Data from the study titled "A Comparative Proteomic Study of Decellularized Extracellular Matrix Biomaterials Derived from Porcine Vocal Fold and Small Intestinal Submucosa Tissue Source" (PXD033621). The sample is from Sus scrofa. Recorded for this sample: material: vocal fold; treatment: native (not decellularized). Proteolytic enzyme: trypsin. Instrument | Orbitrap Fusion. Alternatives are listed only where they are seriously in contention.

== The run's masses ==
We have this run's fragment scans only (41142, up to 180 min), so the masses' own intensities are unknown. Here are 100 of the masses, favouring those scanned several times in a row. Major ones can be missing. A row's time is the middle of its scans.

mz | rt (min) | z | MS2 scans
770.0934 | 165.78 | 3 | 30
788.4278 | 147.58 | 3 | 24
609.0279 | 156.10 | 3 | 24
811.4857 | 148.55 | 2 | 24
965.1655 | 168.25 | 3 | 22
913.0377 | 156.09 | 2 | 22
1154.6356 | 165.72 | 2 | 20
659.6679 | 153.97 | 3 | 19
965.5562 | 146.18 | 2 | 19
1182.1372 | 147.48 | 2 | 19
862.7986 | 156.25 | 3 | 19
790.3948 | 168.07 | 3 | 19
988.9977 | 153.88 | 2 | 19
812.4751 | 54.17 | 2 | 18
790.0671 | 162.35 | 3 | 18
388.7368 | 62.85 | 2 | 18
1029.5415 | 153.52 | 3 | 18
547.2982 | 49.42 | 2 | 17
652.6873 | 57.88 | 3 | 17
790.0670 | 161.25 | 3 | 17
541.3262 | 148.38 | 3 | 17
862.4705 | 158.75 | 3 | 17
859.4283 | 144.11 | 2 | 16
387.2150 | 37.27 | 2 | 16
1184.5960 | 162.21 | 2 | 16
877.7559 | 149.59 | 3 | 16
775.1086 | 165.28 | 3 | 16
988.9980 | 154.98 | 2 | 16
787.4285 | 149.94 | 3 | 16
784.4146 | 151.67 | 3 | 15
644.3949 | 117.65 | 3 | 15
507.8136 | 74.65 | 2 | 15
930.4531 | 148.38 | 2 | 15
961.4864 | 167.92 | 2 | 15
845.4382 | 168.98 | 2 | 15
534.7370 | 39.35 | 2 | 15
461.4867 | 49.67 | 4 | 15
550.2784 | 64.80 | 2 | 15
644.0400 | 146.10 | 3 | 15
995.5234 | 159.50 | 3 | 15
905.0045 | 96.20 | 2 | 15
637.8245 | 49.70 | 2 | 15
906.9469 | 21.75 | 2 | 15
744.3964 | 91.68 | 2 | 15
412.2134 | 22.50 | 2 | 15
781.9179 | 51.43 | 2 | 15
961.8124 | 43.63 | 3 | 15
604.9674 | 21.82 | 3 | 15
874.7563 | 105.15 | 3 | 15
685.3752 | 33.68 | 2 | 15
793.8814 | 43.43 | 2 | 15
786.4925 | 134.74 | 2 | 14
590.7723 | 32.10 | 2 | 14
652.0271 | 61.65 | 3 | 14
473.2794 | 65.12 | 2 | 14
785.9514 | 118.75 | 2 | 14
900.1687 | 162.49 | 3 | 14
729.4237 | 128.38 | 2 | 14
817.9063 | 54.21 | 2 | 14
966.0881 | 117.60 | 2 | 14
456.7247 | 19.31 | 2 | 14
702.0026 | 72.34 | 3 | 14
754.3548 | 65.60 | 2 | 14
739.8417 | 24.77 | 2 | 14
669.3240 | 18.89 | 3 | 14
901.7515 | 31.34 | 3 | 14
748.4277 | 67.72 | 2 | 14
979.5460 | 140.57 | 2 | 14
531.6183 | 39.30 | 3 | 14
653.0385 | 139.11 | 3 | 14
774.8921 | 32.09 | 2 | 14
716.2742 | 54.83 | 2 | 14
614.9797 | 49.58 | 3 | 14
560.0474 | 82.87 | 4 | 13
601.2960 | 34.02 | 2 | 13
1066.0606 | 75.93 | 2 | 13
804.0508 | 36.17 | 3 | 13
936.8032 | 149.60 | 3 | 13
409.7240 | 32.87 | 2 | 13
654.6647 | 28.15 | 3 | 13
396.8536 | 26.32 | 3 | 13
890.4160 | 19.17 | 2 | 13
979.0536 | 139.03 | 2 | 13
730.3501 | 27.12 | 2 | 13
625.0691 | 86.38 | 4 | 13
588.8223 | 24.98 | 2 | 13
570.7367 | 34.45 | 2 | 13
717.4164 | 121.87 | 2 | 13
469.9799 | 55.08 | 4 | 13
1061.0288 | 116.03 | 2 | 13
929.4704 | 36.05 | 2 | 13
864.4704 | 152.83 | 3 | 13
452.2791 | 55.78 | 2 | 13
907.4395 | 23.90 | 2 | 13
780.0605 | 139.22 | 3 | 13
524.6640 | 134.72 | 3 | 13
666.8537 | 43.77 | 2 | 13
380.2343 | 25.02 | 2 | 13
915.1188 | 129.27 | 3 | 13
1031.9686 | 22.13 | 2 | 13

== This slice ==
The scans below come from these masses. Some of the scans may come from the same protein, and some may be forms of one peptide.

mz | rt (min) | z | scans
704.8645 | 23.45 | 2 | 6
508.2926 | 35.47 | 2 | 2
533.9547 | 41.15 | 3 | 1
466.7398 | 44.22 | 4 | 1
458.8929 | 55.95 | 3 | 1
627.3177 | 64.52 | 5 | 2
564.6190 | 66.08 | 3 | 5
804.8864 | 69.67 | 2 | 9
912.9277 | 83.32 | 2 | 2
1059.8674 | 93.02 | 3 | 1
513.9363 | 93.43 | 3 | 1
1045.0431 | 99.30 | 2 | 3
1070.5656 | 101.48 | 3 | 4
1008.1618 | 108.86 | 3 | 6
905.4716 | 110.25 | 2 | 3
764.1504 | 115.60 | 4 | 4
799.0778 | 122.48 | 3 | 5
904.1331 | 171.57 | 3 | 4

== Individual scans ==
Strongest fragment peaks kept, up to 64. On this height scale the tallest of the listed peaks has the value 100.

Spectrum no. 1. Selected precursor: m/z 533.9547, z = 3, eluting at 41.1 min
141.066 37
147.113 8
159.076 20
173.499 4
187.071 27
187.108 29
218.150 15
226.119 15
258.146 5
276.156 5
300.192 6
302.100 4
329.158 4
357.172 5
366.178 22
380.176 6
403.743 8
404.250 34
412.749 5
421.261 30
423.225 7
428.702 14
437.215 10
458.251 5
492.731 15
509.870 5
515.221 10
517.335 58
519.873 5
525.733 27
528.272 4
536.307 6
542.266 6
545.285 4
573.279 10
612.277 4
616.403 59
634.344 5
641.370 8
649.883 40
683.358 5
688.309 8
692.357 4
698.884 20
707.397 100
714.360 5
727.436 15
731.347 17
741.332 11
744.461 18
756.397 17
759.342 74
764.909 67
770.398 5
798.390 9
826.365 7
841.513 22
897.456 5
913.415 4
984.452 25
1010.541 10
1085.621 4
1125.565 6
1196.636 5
Labelled peaks:
276.156: y2 +AK[+58.0055]
404.250: y3 +K
517.335: y4 +I
616.403: y5 +V
744.461: y6 +Q
841.513: y7 +P
421.261: y7 2+
649.883: y11 2+
707.397: y12 2+ +D
764.909: y13 2+ +D
187.071: b2 +AD
302.100: b3 +D
515.221: b5 +GR
612.277: b6 +P
759.342: b7 +F
380.176: b7 2+
428.702: b8 2+ +P
984.452: b9 +Q
492.731: b9 2+
542.266: b10 2+ +V
187.108: y1-H2O
258.146: y2-H2O
300.192: y5-NH3 2+
727.436: y6-NH3
412.749: y7-NH3 2+
641.370: y11-NH3 2+
698.884: y12-NH3 2+
756.397: y13-NH3 2+
741.332: b7-H2O
159.076: a2
731.347: a7
226.119: internal PQ
329.158: internal DGR
458.251: internal GRPF
Candidate sequences:
1. ADDGRPFPQVIKAK[+58.0055], 0.50
2. ADDGRPFPQVIK[+58.0055]AK, 0.25
Too few site-determining ions to place the modification firmly.
Protein: Fructose-bisphosphate aldolase (ALDOA, A0A8D1HN75), if the peptide is right

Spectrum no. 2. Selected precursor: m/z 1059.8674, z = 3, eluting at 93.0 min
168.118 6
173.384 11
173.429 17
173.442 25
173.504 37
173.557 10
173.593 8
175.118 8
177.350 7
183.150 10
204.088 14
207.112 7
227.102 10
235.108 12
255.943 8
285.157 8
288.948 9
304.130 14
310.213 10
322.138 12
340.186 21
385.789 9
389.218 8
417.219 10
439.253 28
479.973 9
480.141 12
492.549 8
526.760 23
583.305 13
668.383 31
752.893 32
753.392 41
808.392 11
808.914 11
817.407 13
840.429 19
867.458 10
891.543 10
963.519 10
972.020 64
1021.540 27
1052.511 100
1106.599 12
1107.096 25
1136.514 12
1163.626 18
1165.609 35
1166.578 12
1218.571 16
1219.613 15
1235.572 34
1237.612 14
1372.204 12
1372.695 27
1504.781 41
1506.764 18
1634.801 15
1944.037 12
Labelled peaks:
175.118: y1 +R
668.383: y5
840.429: y7 +GD
1052.511: y9 +PD
526.760: y9 2+
1165.609: y10 +L
583.305: y10 2+
1504.781: y13 +PEI
752.893: y13 2+
817.407: y14 2+ +E
972.020: y17 2+ +PIV
1021.540: y18 2+ +V
1106.599: y20 2+ +GI
1163.626: y21 2+ +N
1372.204: y24 2+ +C[+58.0055]QQ
235.108: b2 +YA
322.138: b3 +S
1136.514: b10
1235.572: b11 +V
808.392: y14-H2O 2+
808.914: y14-NH3 2+
963.519: y17-NH3 2+
304.130: b3-H2O
417.219: b4-H2O
207.112: a2
227.102: internal EP
285.157: internal NGI
310.213: internal IVP
340.186: internal PEI
439.253: internal PIVE
753.392: y13 2+ isotope
1107.096: y20 2+ isotope
1372.695: y24 2+ isotope
Candidate sequences:
1. YASIC[+58.0055]QQNGIVPIVEPEILPDGDHDLKR, 0.99
Protein: Fructose-bisphosphate aldolase (ALDOA, A0A8D1HN75)

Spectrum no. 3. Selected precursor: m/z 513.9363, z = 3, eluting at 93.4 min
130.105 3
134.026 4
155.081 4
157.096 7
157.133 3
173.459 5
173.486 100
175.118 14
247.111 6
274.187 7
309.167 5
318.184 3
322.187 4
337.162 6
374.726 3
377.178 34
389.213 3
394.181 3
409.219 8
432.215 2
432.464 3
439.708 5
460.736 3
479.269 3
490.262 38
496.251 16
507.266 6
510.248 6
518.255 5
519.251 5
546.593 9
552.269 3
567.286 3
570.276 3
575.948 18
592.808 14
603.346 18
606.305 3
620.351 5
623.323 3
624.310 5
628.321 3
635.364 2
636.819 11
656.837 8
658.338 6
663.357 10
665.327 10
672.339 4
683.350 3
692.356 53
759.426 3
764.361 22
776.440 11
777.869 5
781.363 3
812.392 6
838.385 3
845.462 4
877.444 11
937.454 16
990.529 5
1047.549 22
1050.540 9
Labelled peaks:
175.118: y1 +R
377.178: y3 +SD
490.262: y4 +L
603.346: y5 +L
764.361: y6 +C[+58.0055]
877.444: y7 +L
990.529: y8 +L
1047.549: y9 +G
592.808: y10 2+ +H
628.321: y11 2+ +A
656.837: y12 2+ +G
692.356: y13 2+ +A
157.096: b2 +GV
663.357: b8
776.440: b9 +L
937.454: b10 +C[+58.0055]
1050.540: b11 +L
683.350: b14 2+ +LSD
635.364: a8
337.162: internal AGAH
Candidate sequences:
1. GVAGAHGLLC[+58.0055]LLSDR, 0.99
Protein: Glyoxylate reductase/hydroxypyruvate reductase (GRHPR, A0A4X1VCF5)

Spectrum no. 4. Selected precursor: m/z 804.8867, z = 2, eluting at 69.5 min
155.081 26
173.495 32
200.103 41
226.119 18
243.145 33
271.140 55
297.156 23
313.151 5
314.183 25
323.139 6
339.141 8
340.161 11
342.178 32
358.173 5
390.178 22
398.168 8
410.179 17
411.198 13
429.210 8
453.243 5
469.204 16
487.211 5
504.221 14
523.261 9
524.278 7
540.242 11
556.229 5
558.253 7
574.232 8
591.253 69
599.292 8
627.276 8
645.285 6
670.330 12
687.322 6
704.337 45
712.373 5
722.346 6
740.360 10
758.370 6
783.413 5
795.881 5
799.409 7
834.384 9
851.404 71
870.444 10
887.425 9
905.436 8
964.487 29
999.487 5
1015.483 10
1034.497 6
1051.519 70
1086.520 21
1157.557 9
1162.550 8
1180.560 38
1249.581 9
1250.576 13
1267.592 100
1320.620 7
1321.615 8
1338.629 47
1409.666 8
Labelled peaks:
390.178: y3 +HAY
504.221: y4 +N
591.253: y5 +S
704.337: y6 +I
851.404: y7 +F
964.487: y8 +L
1051.519: y9 +S
1180.560: y10 +E
1267.592: y11 +S
1338.629: y12 +A
1409.666: y13 +A
200.103: b3 +AGA
271.140: b4 +A
342.178: b5 +A
429.210: b6 +S
558.253: b7 +E
645.285: b8 +S
758.370: b9 +L
905.436: b10 +F
574.232: y5-NH3
834.384: y7-NH3
1034.497: y9-NH3
1162.550: y10-H2O
1249.581: y11-H2O
1250.576: y11-NH3
1320.620: y12-H2O
1321.615: y12-NH3
411.198: b6-H2O
540.242: b7-H2O
627.276: b8-H2O
740.360: b9-H2O
887.425: b10-H2O
243.145: a4
314.183: a5
795.881: p-H2O 2+
339.141: internal SNH
410.179: internal SNHA
Candidate sequences:
1. AGAAASESLFISNHAY, 0.99
Protein: Fructose-bisphosphate aldolase (ALDOA, A0A8D1HN75)

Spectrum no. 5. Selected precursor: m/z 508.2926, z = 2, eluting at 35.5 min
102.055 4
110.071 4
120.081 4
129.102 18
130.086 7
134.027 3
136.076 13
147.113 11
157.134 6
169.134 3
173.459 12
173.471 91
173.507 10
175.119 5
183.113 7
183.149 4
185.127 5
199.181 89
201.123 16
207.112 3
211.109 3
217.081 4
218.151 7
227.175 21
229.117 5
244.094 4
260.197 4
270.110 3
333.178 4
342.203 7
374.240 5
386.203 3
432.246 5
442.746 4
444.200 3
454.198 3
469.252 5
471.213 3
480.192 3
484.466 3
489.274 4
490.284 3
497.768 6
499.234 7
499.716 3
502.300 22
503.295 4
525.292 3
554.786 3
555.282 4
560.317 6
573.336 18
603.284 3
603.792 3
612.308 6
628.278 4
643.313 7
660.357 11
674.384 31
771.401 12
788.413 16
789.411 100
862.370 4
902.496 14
Labelled peaks:
147.113: y1 +K
260.197: y2 +L
374.240: y3 +N
502.300: y5 +GA
573.336: y6 +A
674.384: y7 +T
789.411: y8 +D
902.496: y9 +L
227.175: b2 +LL
342.203: b3 +D
129.102: y1-H2O
130.086: y1-NH3
771.401: y8-H2O
386.203: y8-H2O 2+
442.746: y9-H2O 2+
199.181: a2
201.123: internal LD-CO
217.081: internal DT
229.117: internal LD
Candidate sequences:
1. LLDTAGANLK, 0.99
Protein: Glyoxylate reductase/hydroxypyruvate reductase (GRHPR, A0A4X1VCF5)

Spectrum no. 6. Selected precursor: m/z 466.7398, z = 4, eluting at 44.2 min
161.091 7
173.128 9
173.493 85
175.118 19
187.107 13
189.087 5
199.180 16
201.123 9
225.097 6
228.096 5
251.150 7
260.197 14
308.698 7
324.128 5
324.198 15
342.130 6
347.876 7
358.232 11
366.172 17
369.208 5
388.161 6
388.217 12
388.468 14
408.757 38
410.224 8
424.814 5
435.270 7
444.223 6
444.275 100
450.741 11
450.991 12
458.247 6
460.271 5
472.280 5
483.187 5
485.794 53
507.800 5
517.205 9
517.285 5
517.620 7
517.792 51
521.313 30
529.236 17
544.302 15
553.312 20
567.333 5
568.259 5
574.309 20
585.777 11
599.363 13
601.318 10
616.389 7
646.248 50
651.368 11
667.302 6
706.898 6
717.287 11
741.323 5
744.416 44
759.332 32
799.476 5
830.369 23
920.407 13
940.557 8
Labelled peaks:
175.118: y1 +R
616.389: y5
308.698: y5 2+
358.232: y6 2+ +V
408.757: y7 2+ +T
444.275: y8 2+ +A
517.792: y9 2+ +M[+15.9949]
553.312: y10 2+ +A
369.208: y10 3+
388.161: b3 +YSH
517.205: b4 +E
646.248: b5 +E
759.332: b6 +I
830.369: b7 +A
599.363: y5-NH3
799.476: y7-NH3
435.270: y8-H2O 2+
485.794: y9-CH4SO 2+
521.313: y10-CH4SO 2+
544.302: y10-H2O 2+
741.323: b6-H2O
450.741: p-CH4SO 4+
173.128: internal TV-CO
201.123: internal TV
225.097: internal SH
483.187: internal SHEE
450.991: p-CH4SO 4+ isotope
Candidate sequences:
1. YSHEEIAM[+15.9949]ATVTALRR, 0.99
Protein: Fructose-bisphosphate aldolase (ALDOA, A0A8D1HN75)

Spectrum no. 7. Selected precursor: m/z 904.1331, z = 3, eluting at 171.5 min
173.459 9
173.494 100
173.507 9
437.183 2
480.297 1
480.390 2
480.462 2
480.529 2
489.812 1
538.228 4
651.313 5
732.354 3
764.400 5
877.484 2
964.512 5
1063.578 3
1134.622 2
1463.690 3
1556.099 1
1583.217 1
Labelled peaks:
437.183: y3 +TC[+58.0055]R
538.228: y4 +T
651.313: y5 +L
764.400: y6 +L
877.484: y7 +L
964.512: y8 +S
1063.578: y9 +V
1134.622: y10 +A
732.354: b7
1463.690: b14
Candidate sequences:
1. VGYTPDVLTDTTAELAVSLLLTTC[+58.0055]R, 0.90
Protein: Glyoxylate reductase/hydroxypyruvate reductase (GRHPR, A0A4X1VCF5)

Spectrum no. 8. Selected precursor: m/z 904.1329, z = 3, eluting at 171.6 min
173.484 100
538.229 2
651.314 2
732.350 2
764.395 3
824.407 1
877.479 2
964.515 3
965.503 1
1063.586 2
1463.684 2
Same precursor as scan 7 and at about the same time. Recurring here: that scan's b7, b14, y4, y5, y6, y7, y8 and y9.
Labelled peaks:
538.229: y4
651.314: y5 +L
764.395: y6 +L
877.479: y7 +L
964.515: y8 +S
1063.586: y9 +V
732.350: b7
1463.684: b14
Candidate sequences:
1. VGYTPDVLTDTTAELAVSLLLTTC[+58.0055]R, 0.90
Protein: Glyoxylate reductase/hydroxypyruvate reductase (GRHPR, A0A4X1VCF5)

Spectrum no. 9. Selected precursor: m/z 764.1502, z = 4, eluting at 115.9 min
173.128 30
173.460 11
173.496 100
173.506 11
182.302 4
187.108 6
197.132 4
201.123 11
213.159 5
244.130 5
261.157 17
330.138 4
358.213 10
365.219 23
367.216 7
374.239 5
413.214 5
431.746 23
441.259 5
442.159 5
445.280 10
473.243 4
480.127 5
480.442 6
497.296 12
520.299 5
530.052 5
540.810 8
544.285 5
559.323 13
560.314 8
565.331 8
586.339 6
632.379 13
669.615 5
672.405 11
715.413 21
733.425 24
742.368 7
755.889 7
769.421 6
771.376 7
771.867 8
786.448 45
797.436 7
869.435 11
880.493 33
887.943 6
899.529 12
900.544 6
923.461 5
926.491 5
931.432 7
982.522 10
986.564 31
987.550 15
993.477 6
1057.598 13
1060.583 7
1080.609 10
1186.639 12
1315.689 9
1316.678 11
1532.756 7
Labelled peaks:
261.157: y2 +NK
374.239: y3 +I
445.280: y4 +A
559.323: y5 +N
672.405: y6 +L
786.448: y7 +N
899.529: y8 +I
986.564: y9 +S
1057.598: y10 +A
1186.639: y11 +E
1315.689: y12 +E
201.123: b2 +TV
565.331: b6
1080.609: b11
244.130: y2-NH3
769.421: y7-NH3
520.299: y10-H2O 2+
173.128: a2
365.219: internal VPPA
413.214: internal NLNA
Candidate sequences:
1. TVPPAVPGITFLSGGQSEEEASINLNAINK, 0.90
Protein: Fructose-bisphosphate aldolase (ALDOA, A0A8D1HN75)

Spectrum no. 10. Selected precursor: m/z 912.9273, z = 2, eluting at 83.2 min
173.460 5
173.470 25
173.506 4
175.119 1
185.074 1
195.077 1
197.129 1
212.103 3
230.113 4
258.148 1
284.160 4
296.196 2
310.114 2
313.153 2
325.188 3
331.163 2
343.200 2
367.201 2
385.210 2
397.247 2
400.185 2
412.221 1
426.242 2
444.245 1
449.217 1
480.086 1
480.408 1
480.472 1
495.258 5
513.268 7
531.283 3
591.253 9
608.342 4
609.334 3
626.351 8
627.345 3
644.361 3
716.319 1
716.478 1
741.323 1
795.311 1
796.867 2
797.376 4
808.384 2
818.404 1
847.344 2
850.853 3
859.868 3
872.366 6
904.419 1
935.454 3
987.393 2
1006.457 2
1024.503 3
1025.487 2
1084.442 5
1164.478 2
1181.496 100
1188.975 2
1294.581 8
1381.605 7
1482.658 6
Labelled peaks:
175.119: y1 +R
449.217: y3 +C[+58.0055]L
741.323: y5 +YE
872.366: y6 +M
987.393: y7 +D
1084.442: y8 +P
1181.496: y9 +P
591.253: y9 2+
1294.581: y10 +L
1381.605: y11 +S
1482.658: y12 +T
343.200: b3 +ITQ
444.245: b4 +T
531.283: b5 +S
644.361: b6 +L
1164.478: y9-NH3
796.867: y13-H2O 2+
197.129: b2-H2O
325.188: b3-H2O
513.268: b5-H2O
626.351: b6-H2O
904.419: p-NH3 2+
212.103: internal TQ-H2O
230.113: internal TQ
313.153: internal TQT-H2O
331.163: internal TQT
Candidate sequences:
1. ITQTSLPPDMYEC[+58.0055]LR, 0.99
Protein: Lumican (LUM, A0A8D1H059)

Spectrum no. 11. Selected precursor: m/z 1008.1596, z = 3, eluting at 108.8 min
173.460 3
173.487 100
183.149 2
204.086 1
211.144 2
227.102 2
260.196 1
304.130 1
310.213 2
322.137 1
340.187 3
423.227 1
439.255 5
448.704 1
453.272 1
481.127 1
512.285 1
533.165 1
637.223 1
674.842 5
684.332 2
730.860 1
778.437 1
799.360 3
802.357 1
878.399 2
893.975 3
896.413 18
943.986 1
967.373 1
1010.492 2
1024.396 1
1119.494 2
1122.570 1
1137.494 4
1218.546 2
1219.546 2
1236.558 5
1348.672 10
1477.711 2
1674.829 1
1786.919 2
Labelled peaks:
260.196: y2 +LK
512.285: y4 +HD
684.332: y6 +GD
799.360: y7 +D
896.413: y8 +P
448.704: y8 2+
1122.570: y10 +IL
1348.672: y12 +PE
674.842: y12 2+
1477.711: y13 +E
1786.919: y16 +PIV
893.975: y16 2+
322.137: b3 +YAS
967.373: b8
1024.396: b9 +G
1137.494: b10 +I
1236.558: b11 +V
1674.829: b15
878.399: y8-H2O
730.860: y13-NH3 2+
304.130: b3-H2O
1119.494: b10-H2O
1218.546: b11-H2O
1219.546: b11-NH3
310.213: internal IVP
340.187: internal PEI
439.255: internal PIVE
453.272: internal PEIL
533.165: internal C[+58.0055]QQN[+0.9840]
637.223: internal PDGDHD
Candidate sequences:
1. YASIC[+58.0055]QQN[+0.9840]GIVPIVEPEILPDGDHDLK, 0.95
Protein: Fructose-bisphosphate aldolase (ALDOA, A0A8D1HN75)

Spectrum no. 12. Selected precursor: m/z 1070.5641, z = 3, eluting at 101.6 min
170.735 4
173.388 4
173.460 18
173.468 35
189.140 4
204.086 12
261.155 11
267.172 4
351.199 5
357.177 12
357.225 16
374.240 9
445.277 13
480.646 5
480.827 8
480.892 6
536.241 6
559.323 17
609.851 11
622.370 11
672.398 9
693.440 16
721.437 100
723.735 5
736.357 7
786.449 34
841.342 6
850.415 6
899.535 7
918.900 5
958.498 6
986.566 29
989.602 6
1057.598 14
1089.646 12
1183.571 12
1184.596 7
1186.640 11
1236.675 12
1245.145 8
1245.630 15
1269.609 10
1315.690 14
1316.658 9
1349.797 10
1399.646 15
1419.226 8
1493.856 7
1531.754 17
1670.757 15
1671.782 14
Relative to scan 9, this peptide measures about 156.10 Da heavier. The peaks in common include scan 9's y5, y6, y7, y8, y9, y10, y11 and y12. Shifted by that mass: that scan's b2 to 357.225 (b3 here), b6 to 721.437 (b7 here).
Labelled peaks:
261.155: y2 +NK
374.240: y3 +I
445.277: y4 +A
559.323: y5 +N
672.398: y6 +L
786.449: y7 +N
899.535: y8 +I
986.566: y9 +S
1057.598: y10 +A
1186.640: y11 +E
1315.690: y12 +E
1531.754: y14 +SE
1245.145: y24 2+
357.225: b3 +RTV
622.370: b6 +PPA
721.437: b7 +V
1089.646: b11
1349.797: b13 +FL
1493.856: b15 +SG
850.415: y16-NH3 2+
609.851: b12-H2O 2+
693.440: a7
Candidate sequences:
1. RTVPPAVPGITFLSGGQSEEEASINLNAINK, 0.99
Protein: Fructose-bisphosphate aldolase (ALDOA, A0A8D1HN75)

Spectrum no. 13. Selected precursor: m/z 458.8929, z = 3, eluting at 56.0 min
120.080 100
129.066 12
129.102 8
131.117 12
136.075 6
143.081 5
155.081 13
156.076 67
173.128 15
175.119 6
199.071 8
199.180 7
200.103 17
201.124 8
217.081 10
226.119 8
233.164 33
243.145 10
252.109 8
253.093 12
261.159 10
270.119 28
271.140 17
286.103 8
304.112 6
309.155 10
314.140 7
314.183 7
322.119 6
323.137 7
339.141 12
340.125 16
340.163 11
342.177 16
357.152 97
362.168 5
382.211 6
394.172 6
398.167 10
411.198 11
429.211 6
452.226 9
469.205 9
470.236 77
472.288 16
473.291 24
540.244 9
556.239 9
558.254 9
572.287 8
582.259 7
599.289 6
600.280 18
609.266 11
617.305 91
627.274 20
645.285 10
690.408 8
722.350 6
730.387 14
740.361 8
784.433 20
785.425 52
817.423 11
Against scan 4, this peptide measures about 234.10 Da lighter. Shared peaks include that scan's b3, b4, b5, b6, b7 and b8. Shifted by that mass: that scan's y3 to 156.076 (y1 here), y4 to 270.119 (y2 here), y5 to 357.152 (y3 here), y6 to 470.236 (y4 here), y7 to 617.305 (y5 here).
Labelled peaks:
156.076: y1 +H
270.119: y2 +N
357.152: y3 +S
470.236: y4 +I
617.305: y5 +F
309.155: y5 2+
730.387: y6 +L
817.423: y7 +S
129.066: b2 +AG
200.103: b3 +A
271.140: b4 +A
342.177: b5 +A
429.211: b6 +S
558.254: b7 +E
645.285: b8 +S
252.109: y2-H2O
253.093: y2-NH3
339.141: y3-H2O
340.125: y3-NH3
452.226: y4-H2O
599.289: y5-H2O
600.280: y5-NH3
411.198: b6-H2O
540.244: b7-H2O
627.274: b8-H2O
740.361: b9-H2O
243.145: a4
314.183: a5
143.081: internal AA
173.128: internal SL-CO
199.071: internal SE-H2O
201.124: internal SL
217.081: internal SE
233.164: internal LF-CO
261.159: internal LF
286.103: internal SES-H2O
304.112: internal SES
120.080: F immonium
Candidate sequences:
1. AGAAASESLFISNH, 0.99
Protein: Fructose-bisphosphate aldolase (ALDOA, A0A8D1HN75)

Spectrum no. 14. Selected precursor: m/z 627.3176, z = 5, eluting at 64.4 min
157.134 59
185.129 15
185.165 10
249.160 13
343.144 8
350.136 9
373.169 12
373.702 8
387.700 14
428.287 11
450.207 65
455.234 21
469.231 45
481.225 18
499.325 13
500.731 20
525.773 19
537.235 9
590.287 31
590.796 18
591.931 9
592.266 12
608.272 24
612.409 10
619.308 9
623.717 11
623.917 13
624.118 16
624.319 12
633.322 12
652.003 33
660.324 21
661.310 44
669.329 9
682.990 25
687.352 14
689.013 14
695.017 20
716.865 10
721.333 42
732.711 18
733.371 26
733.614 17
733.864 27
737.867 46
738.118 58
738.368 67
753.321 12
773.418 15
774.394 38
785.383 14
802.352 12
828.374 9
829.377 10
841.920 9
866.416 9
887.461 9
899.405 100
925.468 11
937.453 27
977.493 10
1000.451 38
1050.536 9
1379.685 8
Labelled peaks:
537.235: y4
608.272: y5 +A
373.169: y6 2+ +H
802.352: y7 +G
899.405: y8 +P
450.207: y8 2+
1000.451: y9 +T
500.731: y9 2+
721.333: y13 2+
481.225: y13 3+
785.383: y14 2+ +K
841.920: y15 2+ +L
977.493: y18 2+ +GTL
652.003: y18 3+
695.017: y19 3+ +E
732.711: y20 3+ +L
185.129: b2 +AL
661.310: b6
774.394: b7 +I
387.700: b7 2+
937.453: b8 +Y
469.231: b8 2+
1050.536: b9 +L
525.773: b9 2+
669.329: b12 2+ +EGT
660.324: b12-H2O 2+
716.865: b13-H2O 2+
157.134: a2
623.717: p-H2O 5+
623.917: p-NH3 5+
343.144: internal PNM
624.118: p-NH3 5+ isotope
624.319: p-NH3 5+ 2nd isotope
Candidate sequences:
1. ALSDHHIYLEGTLLKPNMVTPGHAC[+58.0055]TQK, 0.99
Protein: Fructose-bisphosphate aldolase (ALDOA, A0A8D1HN75)

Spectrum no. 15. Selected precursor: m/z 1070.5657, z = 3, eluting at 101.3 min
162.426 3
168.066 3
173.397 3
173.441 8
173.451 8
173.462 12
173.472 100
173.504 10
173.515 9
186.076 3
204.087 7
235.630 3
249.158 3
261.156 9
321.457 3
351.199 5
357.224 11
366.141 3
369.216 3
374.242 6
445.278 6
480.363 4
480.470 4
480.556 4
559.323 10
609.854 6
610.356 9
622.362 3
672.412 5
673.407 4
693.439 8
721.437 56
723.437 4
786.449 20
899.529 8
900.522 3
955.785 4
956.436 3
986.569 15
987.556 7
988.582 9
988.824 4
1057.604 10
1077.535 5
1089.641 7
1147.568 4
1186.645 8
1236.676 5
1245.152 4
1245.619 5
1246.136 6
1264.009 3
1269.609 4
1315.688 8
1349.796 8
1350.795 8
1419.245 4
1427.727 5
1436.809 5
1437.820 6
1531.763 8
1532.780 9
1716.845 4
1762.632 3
Same precursor as scan 12 and at about the same time. Recurring here: scan 12's y6, y7, y8, y9, y10, y11, y12 and y14.
Labelled peaks:
261.156: y2 +NK
374.242: y3 +I
445.278: y4 +A
559.323: y5 +N
672.412: y6 +L
786.449: y7 +N
899.529: y8 +I
986.569: y9 +S
1057.604: y10 +A
1186.645: y11 +E
1315.688: y12 +E
1531.763: y14 +SE
1716.845: y16 +GQ
357.224: b3 +RTV
622.362: b6 +PPA
721.437: b7 +V
988.582: b10 +PGI
1089.641: b11 +T
1349.796: b13 +FL
1436.809: b14 +S
609.854: b12-H2O 2+
1147.568: b23-NH3 2+
693.439: a7
369.216: internal PGIT
610.356: b12-H2O 2+ isotope
1350.795: b13 isotope
1437.820: b14 isotope
Candidate sequences:
1. RTVPPAVPGITFLSGGQSEEEASINLNAINK, 0.99
Protein: Fructose-bisphosphate aldolase (ALDOA, A0A8D1HN75)

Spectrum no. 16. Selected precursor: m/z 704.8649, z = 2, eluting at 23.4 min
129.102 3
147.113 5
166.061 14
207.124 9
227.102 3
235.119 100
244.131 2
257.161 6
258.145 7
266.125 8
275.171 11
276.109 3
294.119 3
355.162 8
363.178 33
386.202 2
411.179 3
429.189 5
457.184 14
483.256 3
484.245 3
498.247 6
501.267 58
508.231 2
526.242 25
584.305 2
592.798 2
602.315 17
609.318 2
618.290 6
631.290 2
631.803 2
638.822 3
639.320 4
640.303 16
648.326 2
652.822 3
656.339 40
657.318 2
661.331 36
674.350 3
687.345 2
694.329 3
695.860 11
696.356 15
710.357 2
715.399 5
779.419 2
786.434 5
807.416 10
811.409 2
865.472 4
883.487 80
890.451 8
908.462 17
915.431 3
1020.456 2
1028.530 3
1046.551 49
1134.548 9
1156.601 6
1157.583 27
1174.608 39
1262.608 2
Labelled peaks:
147.113: y1 +K
275.171: y2 +Q
501.267: y4 +PE
602.315: y5 +T
715.399: y6 +L
786.434: y7 +A
883.487: y8 +P
1046.551: y9 +Y
1174.608: y10 +Q
656.339: y11 2+ +H
235.119: b2 +PH
363.178: b3 +Q
526.242: b4 +Y
694.329: b6 +PA
807.416: b7 +L
908.462: b8 +T
1134.548: b10 +PE
1262.608: b11 +Q
129.102: y1-H2O
257.161: y2-H2O
258.145: y2-NH3
386.202: y3-H2O
483.256: y4-H2O
484.245: y4-NH3
584.305: y5-H2O
865.472: y8-H2O
1028.530: y9-H2O
1156.601: y10-H2O
1157.583: y10-NH3
508.231: b4-H2O
890.451: b8-H2O
207.124: a2
498.247: a4
779.419: a7
695.860: p-H2O 2+
696.356: p-NH3 2+
227.102: internal PE
266.125: internal HQ
355.162: internal PEQ
429.189: internal HQY
Candidate sequences:
1. PHQYPALTPEQK, 0.99
Protein: Fructose-bisphosphate aldolase (ALDOA, A0A8D1HN75)

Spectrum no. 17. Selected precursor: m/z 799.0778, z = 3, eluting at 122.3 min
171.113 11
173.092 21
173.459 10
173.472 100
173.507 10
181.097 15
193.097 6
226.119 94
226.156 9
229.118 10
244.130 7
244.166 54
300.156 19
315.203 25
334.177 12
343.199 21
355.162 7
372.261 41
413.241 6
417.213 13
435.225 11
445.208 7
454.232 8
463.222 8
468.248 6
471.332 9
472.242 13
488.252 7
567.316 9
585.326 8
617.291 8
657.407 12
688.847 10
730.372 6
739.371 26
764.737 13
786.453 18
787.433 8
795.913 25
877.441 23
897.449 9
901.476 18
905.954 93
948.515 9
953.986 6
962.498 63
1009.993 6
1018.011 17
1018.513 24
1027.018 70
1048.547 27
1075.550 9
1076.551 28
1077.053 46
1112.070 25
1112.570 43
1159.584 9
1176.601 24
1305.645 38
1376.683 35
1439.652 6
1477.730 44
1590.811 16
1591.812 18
Labelled peaks:
244.166: y2 +PK
372.261: y3 +K
471.332: y4 +V
657.407: y5 +W
786.453: y6 +E
901.476: y7 +D
1048.547: y8 +F
1176.601: y9 +Q
1305.645: y10 +E
1376.683: y11 +A
688.847: y11 2+
1477.730: y12 +T
739.371: y12 2+
1590.811: y13 +L
795.913: y13 2+
877.441: y14 2+ +Y
905.954: y15 2+ +G
962.498: y16 2+ +L
1027.018: y17 2+ +E
1112.070: y19 2+ +AV
173.092: b2 +AT
244.130: b3 +A
343.199: b4 +V
472.242: b5 +E
585.326: b6 +L
226.156: y2-H2O
1159.584: y9-NH3
730.372: y12-H2O 2+
897.449: y15-NH3 2+
953.986: y16-NH3 2+
1018.011: y17-H2O 2+
1018.513: y17-NH3 2+
226.119: b3-H2O
454.232: b5-H2O
567.316: b6-H2O
315.203: a4
171.113: internal AV
229.118: internal VE
300.156: internal AVE
334.177: internal LGY
413.241: internal AVEL
435.225: internal GYLT
463.222: internal ELGY
1112.570: y19 2+ isotope
1591.812: y13 isotope
Candidate sequences:
1. ATAVELGYLTAEQFDEWVKPK, 0.99
Protein: Fumarate hydratase, mitochondrial (FH, P10173)

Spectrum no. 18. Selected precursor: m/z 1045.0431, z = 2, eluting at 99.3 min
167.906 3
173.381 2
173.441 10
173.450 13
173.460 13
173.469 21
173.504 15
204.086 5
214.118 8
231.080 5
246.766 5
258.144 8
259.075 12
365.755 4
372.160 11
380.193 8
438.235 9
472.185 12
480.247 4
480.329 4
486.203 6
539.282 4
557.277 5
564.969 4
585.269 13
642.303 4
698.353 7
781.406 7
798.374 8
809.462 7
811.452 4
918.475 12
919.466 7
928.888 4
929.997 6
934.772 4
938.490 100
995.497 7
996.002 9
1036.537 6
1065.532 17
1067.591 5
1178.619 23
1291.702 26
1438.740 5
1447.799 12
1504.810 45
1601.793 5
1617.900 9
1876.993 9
Labelled peaks:
438.235: y3 +YQK
781.406: y6 +ETL
918.475: y7 +H
1065.532: y8 +F
1178.619: y9 +L
1291.702: y10 +I
1447.799: y12 +GV
1504.810: y13 +G
1617.900: y14 +I
809.462: y14 2+
938.490: y16 2+ +PC[+58.0055]
995.497: y17 2+ +N
214.118: b2 +VN
472.185: b4 +PC[+58.0055]
585.269: b5 +I
798.374: b8 +GGV
258.144: y2-NH3
557.277: a5
1036.537: p-NH3 2+
231.080: internal PC[+58.0055]-CO
259.075: internal PC[+58.0055]
372.160: internal PC[+58.0055]I
486.203: internal NPC[+58.0055]I
996.002: y17 2+ isotope
Candidate sequences:
1. VNPC[+58.0055]IGGVILFHETLYQK, 0.98
Protein: Fructose-bisphosphate aldolase (ALDOA, A0A8D1HN75)

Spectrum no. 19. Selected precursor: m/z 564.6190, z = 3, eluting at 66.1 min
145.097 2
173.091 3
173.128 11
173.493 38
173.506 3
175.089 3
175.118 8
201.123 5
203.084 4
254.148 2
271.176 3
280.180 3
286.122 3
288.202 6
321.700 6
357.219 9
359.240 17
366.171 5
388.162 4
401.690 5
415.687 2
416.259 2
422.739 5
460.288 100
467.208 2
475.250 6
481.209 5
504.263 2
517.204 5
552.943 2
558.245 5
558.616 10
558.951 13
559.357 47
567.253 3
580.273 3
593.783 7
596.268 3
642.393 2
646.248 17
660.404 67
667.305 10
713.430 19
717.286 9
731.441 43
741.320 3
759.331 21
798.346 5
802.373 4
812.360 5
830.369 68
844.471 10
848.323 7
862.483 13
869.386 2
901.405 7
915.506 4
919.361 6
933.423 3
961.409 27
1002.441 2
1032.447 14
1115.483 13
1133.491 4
Against scan 6, this peptide measures about 172.09 Da lighter. Shared peaks include that scan's b3, b4, b5, b6, b7 and y1.
Labelled peaks:
175.118: y1 +R
288.202: y2 +L
359.240: y3 +A
460.288: y4 +T
559.357: y5 +V
280.180: y5 2+
660.404: y6 +T
731.441: y7 +A
862.483: y8 +M
388.162: b3 +YSH
517.204: b4 +E
646.248: b5 +E
759.331: b6 +I
830.369: b7 +A
415.687: b7 2+
961.409: b8 +M
481.209: b8 2+
1032.447: b9 +A
1133.491: b10 +T
567.253: b10 2+
667.305: b12 2+ +VT
271.176: y2-NH3
642.393: y6-H2O
321.700: y6-H2O 2+
713.430: y7-H2O
357.219: y7-H2O 2+
844.471: y8-H2O
422.739: y8-H2O 2+
915.506: y9-H2O
741.320: b6-H2O
812.360: b7-H2O
1115.483: b10-H2O
558.245: b10-H2O 2+
802.373: a7
558.616: p-H2O 3+
145.097: internal AT-CO
173.091: internal AT
173.128: internal TV-CO
175.089: internal AM-CO
201.123: internal TV
203.084: internal AM
558.951: p-H2O 3+ isotope
Candidate sequences:
1. YSHEEIAMATVTALR, 0.99
Protein: Fructose-bisphosphate aldolase (ALDOA, A0A8D1HN75)

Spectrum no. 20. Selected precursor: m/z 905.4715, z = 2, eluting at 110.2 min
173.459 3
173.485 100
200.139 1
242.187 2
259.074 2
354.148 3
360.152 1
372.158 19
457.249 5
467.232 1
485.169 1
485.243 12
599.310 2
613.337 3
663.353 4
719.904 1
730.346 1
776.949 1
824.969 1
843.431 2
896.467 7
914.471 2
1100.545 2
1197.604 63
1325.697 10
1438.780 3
Labelled peaks:
730.346: y6
843.431: y7 +L
914.471: y8 +A
1100.545: y9 +W
1197.604: y10 +P
599.310: y10 2+
1325.697: y11 +K
663.353: y11 2+
1438.780: y12 +L
824.969: y14 2+ +PL
259.074: b2 +C[+58.0055]P
372.158: b3 +L
485.243: b4 +L
613.337: b5 +K
896.467: b7 +PW
354.148: b3-H2O
467.232: b4-H2O
457.249: a4
242.187: internal LK
Candidate sequences:
1. C[+58.0055]PLLKPWALTFSYGR, 0.99
Protein: Fructose-bisphosphate aldolase (ALDOA, A0A8D1HN75)

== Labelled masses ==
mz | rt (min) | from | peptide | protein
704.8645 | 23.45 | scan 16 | PHQYPALTPEQK | ALDOA
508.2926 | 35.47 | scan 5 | LLDTAGANLK | GRHPR
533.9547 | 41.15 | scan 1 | ADDGRPFPQVIKAK[+58.0055] (only a guess) | ALDOA, if the peptide is right
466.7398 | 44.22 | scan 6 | YSHEEIAM[+15.9949]ATVTALRR | ALDOA
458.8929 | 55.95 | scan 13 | AGAAASESLFISNH | ALDOA
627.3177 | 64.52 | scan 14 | ALSDHHIYLEGTLLKPNMVTPGHAC[+58.0055]TQK | ALDOA
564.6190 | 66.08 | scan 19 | YSHEEIAMATVTALR | ALDOA
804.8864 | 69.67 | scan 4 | AGAAASESLFISNHAY | ALDOA
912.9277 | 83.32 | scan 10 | ITQTSLPPDMYEC[+58.0055]LR | LUM
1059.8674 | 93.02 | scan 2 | YASIC[+58.0055]QQNGIVPIVEPEILPDGDHDLKR | ALDOA
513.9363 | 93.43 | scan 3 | GVAGAHGLLC[+58.0055]LLSDR | GRHPR
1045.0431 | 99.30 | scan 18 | VNPC[+58.0055]IGGVILFHETLYQK | ALDOA
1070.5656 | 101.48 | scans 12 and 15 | RTVPPAVPGITFLSGGQSEEEASINLNAINK | ALDOA
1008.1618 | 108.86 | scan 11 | YASIC[+58.0055]QQN[+0.9840]GIVPIVEPEILPDGDHDLK | ALDOA
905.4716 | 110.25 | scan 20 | C[+58.0055]PLLKPWALTFSYGR | ALDOA
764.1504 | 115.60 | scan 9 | TVPPAVPGITFLSGGQSEEEASINLNAINK | ALDOA
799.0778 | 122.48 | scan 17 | ATAVELGYLTAEQFDEWVKPK | FH
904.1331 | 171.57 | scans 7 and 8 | VGYTPDVLTDTTAELAVSLLLTTC[+58.0055]R | GRHPR

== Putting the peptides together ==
- Scans 2, 4, 6, 9, 11, 12, 13, 14, 15, 16, 18, 19 and 20: 12 peptides of Fructose-bisphosphate aldolase (ALDOA, A0A8D1HN75). These scans cover residues 174-185, 242-259, 346-373, 388-476 and 521-536 of its 536 residues. Scan 1 may belong here too.
- Scans 3, 5, 7 and 8: 3 peptides of Glyoxylate reductase/hydroxypyruvate reductase (GRHPR, A0A4X1VCF5). These scans cover residues 48-62, 67-76 and 100-124 of its 328 residues.